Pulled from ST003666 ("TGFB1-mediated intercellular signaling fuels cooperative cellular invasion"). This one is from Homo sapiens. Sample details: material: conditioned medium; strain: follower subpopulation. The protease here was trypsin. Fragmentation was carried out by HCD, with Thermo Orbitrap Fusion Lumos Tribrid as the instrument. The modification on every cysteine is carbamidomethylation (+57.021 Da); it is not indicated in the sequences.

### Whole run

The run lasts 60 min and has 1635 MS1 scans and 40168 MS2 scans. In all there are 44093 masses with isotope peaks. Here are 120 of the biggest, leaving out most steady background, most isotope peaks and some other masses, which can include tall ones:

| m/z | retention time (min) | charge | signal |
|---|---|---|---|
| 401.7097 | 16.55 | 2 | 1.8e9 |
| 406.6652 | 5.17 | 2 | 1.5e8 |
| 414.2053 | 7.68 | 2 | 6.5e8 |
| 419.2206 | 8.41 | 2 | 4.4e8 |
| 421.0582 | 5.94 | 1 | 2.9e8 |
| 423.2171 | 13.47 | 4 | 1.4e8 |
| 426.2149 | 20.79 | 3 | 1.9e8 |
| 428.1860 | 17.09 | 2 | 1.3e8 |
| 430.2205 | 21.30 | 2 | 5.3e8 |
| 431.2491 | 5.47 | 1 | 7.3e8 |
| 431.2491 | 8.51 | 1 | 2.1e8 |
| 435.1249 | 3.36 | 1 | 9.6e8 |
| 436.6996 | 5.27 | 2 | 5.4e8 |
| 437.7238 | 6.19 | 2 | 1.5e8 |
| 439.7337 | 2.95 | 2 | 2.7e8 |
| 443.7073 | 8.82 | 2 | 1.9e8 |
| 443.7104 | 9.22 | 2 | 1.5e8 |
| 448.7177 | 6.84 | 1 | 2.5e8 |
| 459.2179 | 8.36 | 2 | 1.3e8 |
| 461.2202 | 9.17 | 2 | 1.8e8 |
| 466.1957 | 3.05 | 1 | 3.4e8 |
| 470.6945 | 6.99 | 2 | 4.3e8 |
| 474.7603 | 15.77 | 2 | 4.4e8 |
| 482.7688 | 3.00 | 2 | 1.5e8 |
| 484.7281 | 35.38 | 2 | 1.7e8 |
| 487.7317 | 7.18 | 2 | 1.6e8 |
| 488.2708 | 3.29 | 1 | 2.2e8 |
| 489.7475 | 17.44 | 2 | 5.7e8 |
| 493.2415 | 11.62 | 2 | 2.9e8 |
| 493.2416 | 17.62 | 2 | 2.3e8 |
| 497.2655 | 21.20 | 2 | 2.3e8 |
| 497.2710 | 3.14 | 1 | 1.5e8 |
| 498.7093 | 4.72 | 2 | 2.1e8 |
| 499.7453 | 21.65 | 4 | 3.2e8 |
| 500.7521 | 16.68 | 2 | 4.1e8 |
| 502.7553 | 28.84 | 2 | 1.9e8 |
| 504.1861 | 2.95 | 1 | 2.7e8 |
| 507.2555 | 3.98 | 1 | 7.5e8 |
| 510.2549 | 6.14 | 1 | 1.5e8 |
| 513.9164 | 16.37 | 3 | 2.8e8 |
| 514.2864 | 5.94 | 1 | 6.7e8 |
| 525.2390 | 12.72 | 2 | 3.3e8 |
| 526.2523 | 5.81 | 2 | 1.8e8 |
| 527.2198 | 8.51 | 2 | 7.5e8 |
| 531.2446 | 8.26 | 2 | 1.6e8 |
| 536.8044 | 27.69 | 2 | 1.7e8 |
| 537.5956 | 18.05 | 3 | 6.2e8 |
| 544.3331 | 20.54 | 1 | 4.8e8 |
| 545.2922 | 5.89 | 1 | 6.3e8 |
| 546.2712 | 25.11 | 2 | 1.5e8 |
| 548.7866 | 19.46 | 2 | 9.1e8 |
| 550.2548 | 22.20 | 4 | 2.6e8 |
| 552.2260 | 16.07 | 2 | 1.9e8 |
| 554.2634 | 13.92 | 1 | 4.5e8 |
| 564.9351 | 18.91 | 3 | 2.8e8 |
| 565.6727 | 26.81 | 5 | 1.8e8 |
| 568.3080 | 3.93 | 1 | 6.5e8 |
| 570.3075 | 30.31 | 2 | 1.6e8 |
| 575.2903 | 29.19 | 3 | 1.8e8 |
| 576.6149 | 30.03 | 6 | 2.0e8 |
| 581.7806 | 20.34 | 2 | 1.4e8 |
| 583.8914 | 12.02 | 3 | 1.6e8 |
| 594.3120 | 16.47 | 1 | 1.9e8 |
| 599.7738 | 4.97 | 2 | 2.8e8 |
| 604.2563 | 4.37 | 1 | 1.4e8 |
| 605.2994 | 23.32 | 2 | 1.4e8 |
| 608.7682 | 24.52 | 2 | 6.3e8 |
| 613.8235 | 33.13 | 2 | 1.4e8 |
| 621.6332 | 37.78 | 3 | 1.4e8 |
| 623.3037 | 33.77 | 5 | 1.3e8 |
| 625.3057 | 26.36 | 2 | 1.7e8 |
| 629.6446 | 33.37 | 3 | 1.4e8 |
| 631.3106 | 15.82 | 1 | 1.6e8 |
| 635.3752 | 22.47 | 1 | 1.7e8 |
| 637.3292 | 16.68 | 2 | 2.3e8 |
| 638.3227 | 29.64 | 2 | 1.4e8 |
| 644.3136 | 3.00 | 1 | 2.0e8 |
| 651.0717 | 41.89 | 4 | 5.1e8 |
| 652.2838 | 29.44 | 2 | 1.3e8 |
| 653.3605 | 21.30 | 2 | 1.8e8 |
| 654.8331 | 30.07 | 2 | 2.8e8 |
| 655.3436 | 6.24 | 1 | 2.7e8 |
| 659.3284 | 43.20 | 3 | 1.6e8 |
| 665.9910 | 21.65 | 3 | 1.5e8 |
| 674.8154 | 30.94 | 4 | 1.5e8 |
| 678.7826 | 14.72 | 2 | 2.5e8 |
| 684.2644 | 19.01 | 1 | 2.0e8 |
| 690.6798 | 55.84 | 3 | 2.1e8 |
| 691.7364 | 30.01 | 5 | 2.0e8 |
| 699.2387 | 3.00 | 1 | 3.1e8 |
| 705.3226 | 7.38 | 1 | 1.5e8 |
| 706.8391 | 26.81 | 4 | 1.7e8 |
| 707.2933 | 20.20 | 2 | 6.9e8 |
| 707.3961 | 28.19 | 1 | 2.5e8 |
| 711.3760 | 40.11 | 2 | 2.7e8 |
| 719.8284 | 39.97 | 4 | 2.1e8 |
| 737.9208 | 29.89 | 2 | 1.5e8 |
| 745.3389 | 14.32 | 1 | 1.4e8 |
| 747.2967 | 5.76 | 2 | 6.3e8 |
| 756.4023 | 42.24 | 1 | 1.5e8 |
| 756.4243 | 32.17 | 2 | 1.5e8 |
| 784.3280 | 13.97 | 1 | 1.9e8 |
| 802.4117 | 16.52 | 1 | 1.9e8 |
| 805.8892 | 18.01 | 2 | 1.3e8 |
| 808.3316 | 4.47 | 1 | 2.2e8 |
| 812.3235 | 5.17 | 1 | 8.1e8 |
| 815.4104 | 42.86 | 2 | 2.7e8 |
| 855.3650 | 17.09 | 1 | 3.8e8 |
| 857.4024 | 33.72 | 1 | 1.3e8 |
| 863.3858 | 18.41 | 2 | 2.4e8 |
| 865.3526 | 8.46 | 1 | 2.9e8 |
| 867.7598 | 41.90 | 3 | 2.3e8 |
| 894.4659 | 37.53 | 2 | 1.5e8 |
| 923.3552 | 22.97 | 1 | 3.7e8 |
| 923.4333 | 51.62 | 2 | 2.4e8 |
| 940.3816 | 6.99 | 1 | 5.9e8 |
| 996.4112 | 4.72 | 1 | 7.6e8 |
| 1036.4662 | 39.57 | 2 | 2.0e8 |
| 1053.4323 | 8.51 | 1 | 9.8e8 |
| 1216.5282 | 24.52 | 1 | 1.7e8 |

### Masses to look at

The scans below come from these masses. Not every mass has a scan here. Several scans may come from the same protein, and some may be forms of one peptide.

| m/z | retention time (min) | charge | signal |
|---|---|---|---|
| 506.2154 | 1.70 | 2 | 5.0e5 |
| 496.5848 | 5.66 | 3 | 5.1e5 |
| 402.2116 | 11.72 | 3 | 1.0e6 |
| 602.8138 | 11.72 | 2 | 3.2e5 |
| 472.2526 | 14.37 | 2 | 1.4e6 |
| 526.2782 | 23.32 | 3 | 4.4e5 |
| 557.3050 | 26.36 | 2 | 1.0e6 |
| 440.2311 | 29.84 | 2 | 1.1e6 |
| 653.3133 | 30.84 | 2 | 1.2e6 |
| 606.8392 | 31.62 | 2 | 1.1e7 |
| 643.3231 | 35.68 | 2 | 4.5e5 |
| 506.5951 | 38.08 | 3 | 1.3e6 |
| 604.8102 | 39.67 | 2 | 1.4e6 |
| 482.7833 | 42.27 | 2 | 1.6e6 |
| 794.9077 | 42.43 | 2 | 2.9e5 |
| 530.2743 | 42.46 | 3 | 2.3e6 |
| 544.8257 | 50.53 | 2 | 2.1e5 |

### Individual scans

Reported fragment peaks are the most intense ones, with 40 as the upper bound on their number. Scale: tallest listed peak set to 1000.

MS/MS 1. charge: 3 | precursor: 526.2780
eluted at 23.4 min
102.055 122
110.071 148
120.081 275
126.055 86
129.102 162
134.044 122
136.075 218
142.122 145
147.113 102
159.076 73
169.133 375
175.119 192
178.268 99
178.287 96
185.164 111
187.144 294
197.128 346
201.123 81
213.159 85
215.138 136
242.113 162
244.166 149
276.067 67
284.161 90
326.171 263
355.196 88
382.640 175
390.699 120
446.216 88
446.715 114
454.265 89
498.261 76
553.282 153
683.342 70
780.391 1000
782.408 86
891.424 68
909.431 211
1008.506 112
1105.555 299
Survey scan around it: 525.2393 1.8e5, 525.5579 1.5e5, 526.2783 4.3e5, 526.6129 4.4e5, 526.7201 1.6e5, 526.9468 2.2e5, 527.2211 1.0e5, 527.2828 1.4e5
Peak assignments: immonium E (102.055) | immonium H (110.071) | SA internal (159.076) | y1 (175.119) | a2 (187.144) | b2-H2O (197.128) | b2 (215.138) | b3-H2O (284.161) | PVE internal (326.171) | b4-H2O (355.196) | y6++ (390.699) | y7-H2O++ (446.216) | y7-NH3++ (446.715) | b5-H2O (454.265) | y3 (498.261) | y9++ (553.282) | y5 (683.342) | y6 (780.391) | y7-H2O (891.424) | y7 (909.431) | y8 (1008.506) | y9 (1105.555)
Best candidate: LTSAVPVEPGQWHR, probability 99%
Source protein: Agrin (AGRN, O00468)

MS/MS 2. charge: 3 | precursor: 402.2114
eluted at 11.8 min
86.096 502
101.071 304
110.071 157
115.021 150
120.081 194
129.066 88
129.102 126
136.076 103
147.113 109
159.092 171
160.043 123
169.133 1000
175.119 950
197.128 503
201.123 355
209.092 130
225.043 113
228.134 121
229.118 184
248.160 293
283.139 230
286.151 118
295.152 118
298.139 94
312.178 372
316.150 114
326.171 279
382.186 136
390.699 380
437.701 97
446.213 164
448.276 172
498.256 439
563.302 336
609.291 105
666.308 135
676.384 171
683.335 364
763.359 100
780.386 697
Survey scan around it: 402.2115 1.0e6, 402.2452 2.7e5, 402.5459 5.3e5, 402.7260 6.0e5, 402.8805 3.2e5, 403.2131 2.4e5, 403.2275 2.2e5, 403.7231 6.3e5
Against scan 1, this peptide measures about 372.20 Da lighter. Shared peaks include scan 1's y1, y3, y5, y6 and y6++.
Peak assignments: immonium Q (101.071) | immonium H (110.071) | immonium W (159.092) | a2 (169.133) | y1 (175.119) | b2 (197.128) | VE-CO internal (201.123) | VE internal (229.118) | PGQ internal (283.139) | y2-NH3 (295.152) | y2 (312.178) | PVE internal (326.171) | y6-NH3++ (382.186) | y6++ (390.699) | y7-H2O++ (446.213) | y3 (498.256) | y4-NH3 (609.291) | y5-NH3 (666.308) | y5 (683.335) | y6-NH3 (763.359) | y6 (780.386)
Best candidate: VPVEPGQWHR, probability 99%
Source protein: Agrin (AGRN, O00468)

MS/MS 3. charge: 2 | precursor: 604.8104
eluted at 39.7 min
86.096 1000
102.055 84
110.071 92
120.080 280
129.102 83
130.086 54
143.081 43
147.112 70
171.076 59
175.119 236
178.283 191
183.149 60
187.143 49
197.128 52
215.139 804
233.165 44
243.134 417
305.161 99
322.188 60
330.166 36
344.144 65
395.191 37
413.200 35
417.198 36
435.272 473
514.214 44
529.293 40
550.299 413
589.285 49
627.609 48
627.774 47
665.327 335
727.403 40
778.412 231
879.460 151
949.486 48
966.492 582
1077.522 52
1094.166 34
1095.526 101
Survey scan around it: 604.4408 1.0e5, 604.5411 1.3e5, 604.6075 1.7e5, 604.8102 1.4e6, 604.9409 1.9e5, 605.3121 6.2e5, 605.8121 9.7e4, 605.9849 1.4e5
Peak assignments: immonium L/I (86.096) | immonium E (102.055) | immonium F (120.080) | y1 (175.119) | a2 (215.139) | b2 (243.134) | y2-NH3 (305.161) | y2 (322.188) | b3 (330.166) | LDD internal (344.144) | b4-H2O (413.200) | STLD internal (417.198) | y3 (435.272) | y4 (550.299) | y5 (665.327) | y6 (778.412) | y7 (879.460) | y8 (966.492) | y9-H2O (1077.522) | y9 (1095.526)
Best candidate: IESTLDDLFR, probability 99%
Source protein: Agrin (AGRN, O00468)

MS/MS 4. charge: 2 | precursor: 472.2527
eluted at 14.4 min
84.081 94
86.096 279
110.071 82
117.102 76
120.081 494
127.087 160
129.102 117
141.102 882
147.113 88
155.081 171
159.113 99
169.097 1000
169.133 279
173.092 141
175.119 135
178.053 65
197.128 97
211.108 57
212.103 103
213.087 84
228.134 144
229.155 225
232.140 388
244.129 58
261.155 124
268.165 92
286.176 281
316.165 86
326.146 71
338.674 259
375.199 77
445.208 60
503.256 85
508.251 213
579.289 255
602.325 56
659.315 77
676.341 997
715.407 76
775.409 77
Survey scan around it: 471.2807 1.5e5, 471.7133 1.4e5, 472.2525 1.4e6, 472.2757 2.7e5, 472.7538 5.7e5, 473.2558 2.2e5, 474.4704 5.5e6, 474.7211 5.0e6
Peak assignments: immonium F (120.081) | a2 (141.102) | b2 (169.097) | PV-CO internal (169.133) | y1 (175.119) | PV internal (197.128) | y2 (232.140) | b3 (268.165) | PAF internal (316.165) | y6++ (338.674) | PAFE internal (445.208) | y4 (508.251) | y5 (579.289) | y6-NH3 (659.315) | y6 (676.341) | y7 (775.409)
Best candidate: APVPAFEGR, probability 99%
Source protein: Agrin (AGRN, O00468)

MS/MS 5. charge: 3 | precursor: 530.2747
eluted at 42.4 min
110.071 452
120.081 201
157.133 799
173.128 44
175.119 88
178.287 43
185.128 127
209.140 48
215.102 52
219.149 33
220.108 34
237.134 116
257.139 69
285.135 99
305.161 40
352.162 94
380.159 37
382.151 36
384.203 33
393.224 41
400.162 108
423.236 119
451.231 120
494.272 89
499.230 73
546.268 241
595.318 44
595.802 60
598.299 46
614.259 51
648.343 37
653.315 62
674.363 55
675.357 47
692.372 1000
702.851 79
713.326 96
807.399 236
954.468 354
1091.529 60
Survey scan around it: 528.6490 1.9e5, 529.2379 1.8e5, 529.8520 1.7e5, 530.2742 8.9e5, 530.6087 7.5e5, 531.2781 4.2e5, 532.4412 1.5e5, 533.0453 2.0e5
Peak assignments: immonium H (110.071) | immonium F (120.081) | a2 (157.133) | y1 (175.119) | b2 (185.128) | VH-CO internal (209.140) | VD internal (215.102) | VH internal (237.134) | HF-CO internal (257.139) | HF internal (285.135) | y2-NH3 (305.161) | DVH internal (352.162) | VHF internal (384.203) | y3 (393.224) | HFD internal (400.162) | VDVH internal (451.231) | y4 (494.272) | DVHF internal (499.230) | y9++ (546.268) | y5 (595.318) | y10++ (595.802) | y11++ (653.315) | y6-H2O (674.363) | y6 (692.372) | y12++ (702.851) | y7 (807.399) | y8 (954.468) | y9 (1091.529)
Best candidate: AIVDVHFDPTTAFR, probability 99%
Source protein: Agrin (AGRN, O00468)

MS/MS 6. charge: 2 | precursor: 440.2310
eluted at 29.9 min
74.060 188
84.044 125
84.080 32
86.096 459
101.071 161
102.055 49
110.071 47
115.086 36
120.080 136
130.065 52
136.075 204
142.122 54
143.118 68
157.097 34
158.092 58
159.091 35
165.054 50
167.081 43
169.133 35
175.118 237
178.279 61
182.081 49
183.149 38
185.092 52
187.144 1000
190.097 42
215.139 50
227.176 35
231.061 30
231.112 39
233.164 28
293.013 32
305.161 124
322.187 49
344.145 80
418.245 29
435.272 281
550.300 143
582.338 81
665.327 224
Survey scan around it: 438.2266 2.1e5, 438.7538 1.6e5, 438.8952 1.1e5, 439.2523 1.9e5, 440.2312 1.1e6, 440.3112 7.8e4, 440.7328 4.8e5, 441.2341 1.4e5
Against scan 3, this peptide measures about 329.16 Da lighter. Shared peaks include that scan's y1, y2, y3, y4 and y5.
Peak assignments: a1 (74.060) | immonium L/I (86.096) | immonium F (120.080) | y1-NH3 (158.092) | y1 (175.118) | a2 (187.144) | b2 (215.139) | DD internal (231.061) | y2-NH3 (305.161) | y2 (322.187) | LDD internal (344.145) | y3-NH3 (418.245) | y3 (435.272) | y4 (550.300) | y5 (665.327)
Best candidate: TLDDLFR, probability 99%
Source protein: Agrin (AGRN, O00468)

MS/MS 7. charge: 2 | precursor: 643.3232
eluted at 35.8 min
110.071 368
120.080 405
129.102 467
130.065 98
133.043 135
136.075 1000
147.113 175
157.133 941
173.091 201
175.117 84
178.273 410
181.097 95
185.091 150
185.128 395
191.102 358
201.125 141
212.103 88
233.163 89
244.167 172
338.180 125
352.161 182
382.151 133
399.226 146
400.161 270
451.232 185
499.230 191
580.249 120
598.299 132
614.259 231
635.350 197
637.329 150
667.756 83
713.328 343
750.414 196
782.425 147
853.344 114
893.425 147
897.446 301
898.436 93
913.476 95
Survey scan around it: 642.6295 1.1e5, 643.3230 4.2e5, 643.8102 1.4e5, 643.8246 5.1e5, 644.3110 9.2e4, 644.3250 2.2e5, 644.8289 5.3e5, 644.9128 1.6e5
Peak assignments: immonium H (110.071) | immonium F (120.080) | a2 (157.133) | y2-H2O (173.091) | b2 (185.128) | y2 (191.102) | DVH internal (352.161) | b4 (399.226) | HFD internal (400.161) | VDVH internal (451.232) | DVHF internal (499.230) | b6 (635.350) | b7 (782.425) | b8 (897.446)
Best candidate: AIVDVHFDPTTA, probability 99%
Source protein: Agrin (AGRN, O00468)

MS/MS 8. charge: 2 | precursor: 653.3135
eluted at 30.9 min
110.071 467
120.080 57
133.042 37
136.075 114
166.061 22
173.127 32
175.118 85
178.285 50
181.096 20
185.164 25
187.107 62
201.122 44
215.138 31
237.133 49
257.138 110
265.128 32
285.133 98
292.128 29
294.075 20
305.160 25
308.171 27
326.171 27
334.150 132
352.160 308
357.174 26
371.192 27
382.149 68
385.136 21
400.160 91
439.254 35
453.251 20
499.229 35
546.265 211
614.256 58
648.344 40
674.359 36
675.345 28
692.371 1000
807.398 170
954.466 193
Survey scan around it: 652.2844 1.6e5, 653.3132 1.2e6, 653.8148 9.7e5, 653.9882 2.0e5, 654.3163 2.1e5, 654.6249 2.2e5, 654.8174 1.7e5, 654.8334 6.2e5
Relative to scan 5, the neutral mass is about 283.19 Da lighter. The peaks in common include scan 5's y1, y6, y7, y8 and y9++.
Peak assignments: immonium H (110.071) | immonium F (120.080) | y1 (175.118) | a2 (187.107) | VH internal (237.133) | HF-CO internal (257.138) | HF internal (285.133) | y2-NH3 (305.160) | b3-H2O (334.150) | b3 (352.160) | PTTA internal (371.192) | HFD internal (400.160) | b4 (499.229) | y9++ (546.265) | b5 (614.256) | y6-H2O (674.359) | y6-NH3 (675.345) | y6 (692.371) | y7 (807.398) | y8 (954.466)
Best candidate: DVHFDPTTAFR, probability 99%
Source protein: Agrin (AGRN, O00468)

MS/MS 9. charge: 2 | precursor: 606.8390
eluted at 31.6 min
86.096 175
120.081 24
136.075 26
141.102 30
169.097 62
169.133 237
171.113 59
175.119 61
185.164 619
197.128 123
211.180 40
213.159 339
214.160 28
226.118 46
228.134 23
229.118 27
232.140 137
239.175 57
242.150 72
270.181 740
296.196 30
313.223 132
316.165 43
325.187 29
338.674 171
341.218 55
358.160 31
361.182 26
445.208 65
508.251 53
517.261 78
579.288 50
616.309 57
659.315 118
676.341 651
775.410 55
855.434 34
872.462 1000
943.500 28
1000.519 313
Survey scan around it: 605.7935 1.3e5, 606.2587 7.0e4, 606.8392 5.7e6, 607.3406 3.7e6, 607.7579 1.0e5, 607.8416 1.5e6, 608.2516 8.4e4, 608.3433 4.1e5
Against scan 4, this peptide measures about 269.17 Da heavier. Shared peaks include scan 4's y1, y2, y4, y5, y6, y6++ and y7.
Peak assignments: immonium L/I (86.096) | immonium F (120.081) | AP-CO internal (141.102) | AP internal (169.097) | PV-CO internal (169.133) | LG internal (171.113) | y1 (175.119) | a2 (185.164) | PV internal (197.128) | b2 (213.159) | b2 M+1 (214.160) | GAP internal (226.118) | y2 (232.140) | LGA internal (242.150) | b3 (270.181) | a4 (313.223) | PAF internal (316.165) | GAPV internal (325.187) | y6++ (338.674) | b4 (341.218) | y3 (361.182) | PAFE internal (445.208) | y4 (508.251) | y5 (579.288) | y6-NH3 (659.315) | y6 (676.341) | y7 (775.410) | y8-NH3 (855.434) | y8 (872.462) | y9 (943.500) | y10 (1000.519)
Best candidate: VLGAPVPAFEGR, probability 99%
Source protein: Agrin (AGRN, O00468)

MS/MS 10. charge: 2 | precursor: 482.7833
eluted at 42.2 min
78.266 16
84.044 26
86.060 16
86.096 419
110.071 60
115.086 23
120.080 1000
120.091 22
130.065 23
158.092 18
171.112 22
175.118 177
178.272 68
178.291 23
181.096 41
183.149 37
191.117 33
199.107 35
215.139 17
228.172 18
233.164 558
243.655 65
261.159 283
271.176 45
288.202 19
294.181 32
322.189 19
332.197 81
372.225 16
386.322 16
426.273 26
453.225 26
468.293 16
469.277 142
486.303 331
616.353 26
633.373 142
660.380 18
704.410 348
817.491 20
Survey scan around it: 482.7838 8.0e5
Peak assignments: immonium L/I (86.096) | immonium F (120.080) | y1-NH3 (158.092) | PT-CO internal (171.112) | y1 (175.118) | PT-H2O internal (181.096) | PT internal (199.107) | TL internal (215.139) | a2 (233.164) | y4++ (243.655) | b2 (261.159) | y2-NH3 (271.176) | y2 (288.202) | b3 (332.197) | y3-NH3 (372.225) | y4-H2O (468.293) | y4-NH3 (469.277) | y4 (486.303) | y5 (633.373) | y6 (704.410) | y7 (817.491)
Best candidate: FLAFPTLR, probability 99%
Source protein: Agrin (AGRN, O00468)

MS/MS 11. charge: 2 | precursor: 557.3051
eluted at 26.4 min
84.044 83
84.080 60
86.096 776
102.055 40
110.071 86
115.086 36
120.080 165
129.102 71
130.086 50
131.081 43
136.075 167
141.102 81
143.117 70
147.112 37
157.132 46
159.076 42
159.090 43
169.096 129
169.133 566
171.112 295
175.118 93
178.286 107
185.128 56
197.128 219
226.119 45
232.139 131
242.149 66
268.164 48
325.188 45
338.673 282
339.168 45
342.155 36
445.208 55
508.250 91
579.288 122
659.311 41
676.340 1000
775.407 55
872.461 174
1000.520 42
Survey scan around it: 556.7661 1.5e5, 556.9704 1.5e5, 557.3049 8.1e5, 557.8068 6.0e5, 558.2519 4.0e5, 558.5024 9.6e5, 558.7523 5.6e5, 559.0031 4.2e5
Against scan 9, this peptide measures about 99.07 Da lighter. Recurring here: that scan's y2, y4, y5, y6, y6++, y7, y8 and y10. Shifted by that mass: that scan's b3 to 171.112 (b2 here), b4 to 242.149 (b3 here).
Peak assignments: immonium E-H2O (84.044) | immonium L/I (86.096) | immonium E (102.055) | immonium F (120.080) | AP-CO internal (141.102) | a2 (143.117) | AP internal (169.096) | PV-CO internal (169.133) | b2 (171.112) | y1 (175.118) | PV internal (197.128) | GAP internal (226.119) | y2 (232.139) | b3 (242.149) | APV internal (268.164) | GAPV internal (325.188) | y6++ (338.673) | PAFE internal (445.208) | y4 (508.250) | y5 (579.288) | y6-NH3 (659.311) | y6 (676.340) | y7 (775.407) | y8 (872.461) | y10 (1000.520)
Best candidate: LGAPVPAFEGR, probability 99%
Source protein: Agrin (AGRN, O00468)

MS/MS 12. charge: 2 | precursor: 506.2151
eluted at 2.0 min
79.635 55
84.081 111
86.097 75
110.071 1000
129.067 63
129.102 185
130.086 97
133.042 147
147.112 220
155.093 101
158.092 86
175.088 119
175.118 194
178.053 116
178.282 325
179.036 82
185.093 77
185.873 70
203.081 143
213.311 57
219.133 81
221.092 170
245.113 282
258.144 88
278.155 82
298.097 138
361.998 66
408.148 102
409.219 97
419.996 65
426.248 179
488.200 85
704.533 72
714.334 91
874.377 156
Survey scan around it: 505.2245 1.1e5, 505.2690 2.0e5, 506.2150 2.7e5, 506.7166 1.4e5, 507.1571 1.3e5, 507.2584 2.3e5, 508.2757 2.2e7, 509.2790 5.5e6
Peak assignments: immonium H (110.071) | immonium C(cam) (133.042) | y1-NH3 (158.092) | y1 (175.118) | b2 (298.097) | b3-H2O (408.148) | y4-NH3 (409.219) | y4 (426.248) | y6 (714.334) | y7 (874.377)
Best candidate: HCQCPPGR, probability 98%
Source protein: Agrin (AGRN, O00468)

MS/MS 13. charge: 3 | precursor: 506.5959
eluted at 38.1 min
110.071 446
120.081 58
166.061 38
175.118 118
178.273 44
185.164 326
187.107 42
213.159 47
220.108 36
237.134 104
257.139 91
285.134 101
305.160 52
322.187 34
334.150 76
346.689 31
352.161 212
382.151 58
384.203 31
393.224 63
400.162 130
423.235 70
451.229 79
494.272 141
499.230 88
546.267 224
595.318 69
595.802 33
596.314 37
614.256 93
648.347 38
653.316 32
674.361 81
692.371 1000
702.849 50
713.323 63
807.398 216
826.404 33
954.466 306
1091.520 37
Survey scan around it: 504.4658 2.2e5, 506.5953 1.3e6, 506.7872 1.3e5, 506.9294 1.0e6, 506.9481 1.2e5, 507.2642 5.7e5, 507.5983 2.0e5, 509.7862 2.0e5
Against scan 5, this peptide measures about 71.04 Da lighter. The peaks in common include scan 5's y6, y7, y8, y9, y9++, y10++, y11++ and y12++.
Peak assignments: immonium H (110.071) | immonium F (120.081) | y1 (175.118) | a2 (185.164) | b2 (213.159) | VH internal (237.134) | HF-CO internal (257.139) | HF internal (285.134) | y2-NH3 (305.160) | y2 (322.187) | y6++ (346.689) | DVH internal (352.161) | VHF internal (384.203) | y3 (393.224) | HFD internal (400.162) | VDVH internal (451.229) | y4 (494.272) | DVHF internal (499.230) | y9++ (546.267) | y5 (595.318) | y10++ (595.802) | y11++ (653.316) | y6-H2O (674.361) | y6 (692.371) | y12++ (702.849) | y7 (807.398) | b7 (826.404) | y8 (954.466) | y9 (1091.520)
Best candidate: IVDVHFDPTTAFR, probability 99%
Source protein: Agrin (AGRN, O00468)

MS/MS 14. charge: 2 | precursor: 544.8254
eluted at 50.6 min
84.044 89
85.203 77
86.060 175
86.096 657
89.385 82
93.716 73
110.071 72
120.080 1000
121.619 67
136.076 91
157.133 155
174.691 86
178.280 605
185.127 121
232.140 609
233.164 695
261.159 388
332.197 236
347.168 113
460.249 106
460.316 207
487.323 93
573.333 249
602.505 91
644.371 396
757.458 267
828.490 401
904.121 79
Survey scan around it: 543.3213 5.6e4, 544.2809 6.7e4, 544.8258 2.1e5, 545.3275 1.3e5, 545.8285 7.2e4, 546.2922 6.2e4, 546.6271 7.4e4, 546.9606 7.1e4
Peak assignments: immonium L/I (86.096) | immonium F (120.080) | LA-CO internal (157.133) | LA internal (185.127) | y2 (232.140) | a2 (233.164) | b2 (261.159) | b3 (332.197) | y3 (347.168) | y4 (460.249) | y5 (573.333) | y6 (644.371) | y7 (757.458) | y8 (828.490)
Best candidate: FLALALLDGR, probability 99%
Source protein: Agrin (AGRN, O00468)

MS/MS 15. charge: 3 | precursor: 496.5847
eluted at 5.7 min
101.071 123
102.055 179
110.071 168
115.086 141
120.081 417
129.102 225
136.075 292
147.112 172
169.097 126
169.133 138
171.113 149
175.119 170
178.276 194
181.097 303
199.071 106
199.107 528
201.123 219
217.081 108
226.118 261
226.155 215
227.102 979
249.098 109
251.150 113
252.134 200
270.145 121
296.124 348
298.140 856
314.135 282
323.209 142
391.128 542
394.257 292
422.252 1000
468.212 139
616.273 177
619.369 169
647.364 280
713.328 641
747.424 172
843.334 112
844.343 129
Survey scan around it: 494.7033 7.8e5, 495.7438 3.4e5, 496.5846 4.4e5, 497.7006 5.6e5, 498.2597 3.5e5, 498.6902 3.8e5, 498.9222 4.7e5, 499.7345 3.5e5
Peak assignments: immonium Q (101.071) | b5-H2O++ (251.150) | PPK internal (323.209) | y3 (391.128) | a4 (394.257) | b4 (422.252) | y5 (616.273) | a6 (619.369) | b6 (647.364) | y6 (713.328)
Best candidate: RPPAPQQPPKPCD, probability 90%
Source protein: Agrin (AGRN, O00468)

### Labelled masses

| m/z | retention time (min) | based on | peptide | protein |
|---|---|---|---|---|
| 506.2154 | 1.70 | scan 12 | HCQCPPGR | AGRN |
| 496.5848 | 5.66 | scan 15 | RPPAPQQPPKPCD | AGRN |
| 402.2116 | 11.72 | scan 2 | VPVEPGQWHR | AGRN |
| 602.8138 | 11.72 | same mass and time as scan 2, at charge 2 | VPVEPGQWHR | AGRN |
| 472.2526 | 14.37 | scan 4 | APVPAFEGR | AGRN |
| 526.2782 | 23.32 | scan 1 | LTSAVPVEPGQWHR | AGRN |
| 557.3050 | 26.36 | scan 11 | LGAPVPAFEGR | AGRN |
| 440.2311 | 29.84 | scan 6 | TLDDLFR | AGRN |
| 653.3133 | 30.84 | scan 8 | DVHFDPTTAFR | AGRN |
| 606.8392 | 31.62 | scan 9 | VLGAPVPAFEGR | AGRN |
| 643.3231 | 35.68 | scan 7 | AIVDVHFDPTTA | AGRN |
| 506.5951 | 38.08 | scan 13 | IVDVHFDPTTAFR | AGRN |
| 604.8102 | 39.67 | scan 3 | IESTLDDLFR | AGRN |
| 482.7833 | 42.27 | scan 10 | FLAFPTLR | AGRN |
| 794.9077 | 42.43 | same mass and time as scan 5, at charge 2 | AIVDVHFDPTTAFR | AGRN |
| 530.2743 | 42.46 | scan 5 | AIVDVHFDPTTAFR | AGRN |
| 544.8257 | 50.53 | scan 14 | FLALALLDGR | AGRN |

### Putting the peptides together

- Scans 1, 2, 3, 4, 5, 6, 7, 8, 9, 10, 11, 12, 13, 14 and 15: 15 peptides of Agrin (AGRN, O00468). These scans cover residues 1169-1178, 1202-1215, 1322-1334, 1369-1380, 1382-1389, 1420-1429, 1443-1456 and 1573-1580 of its 2068 residues.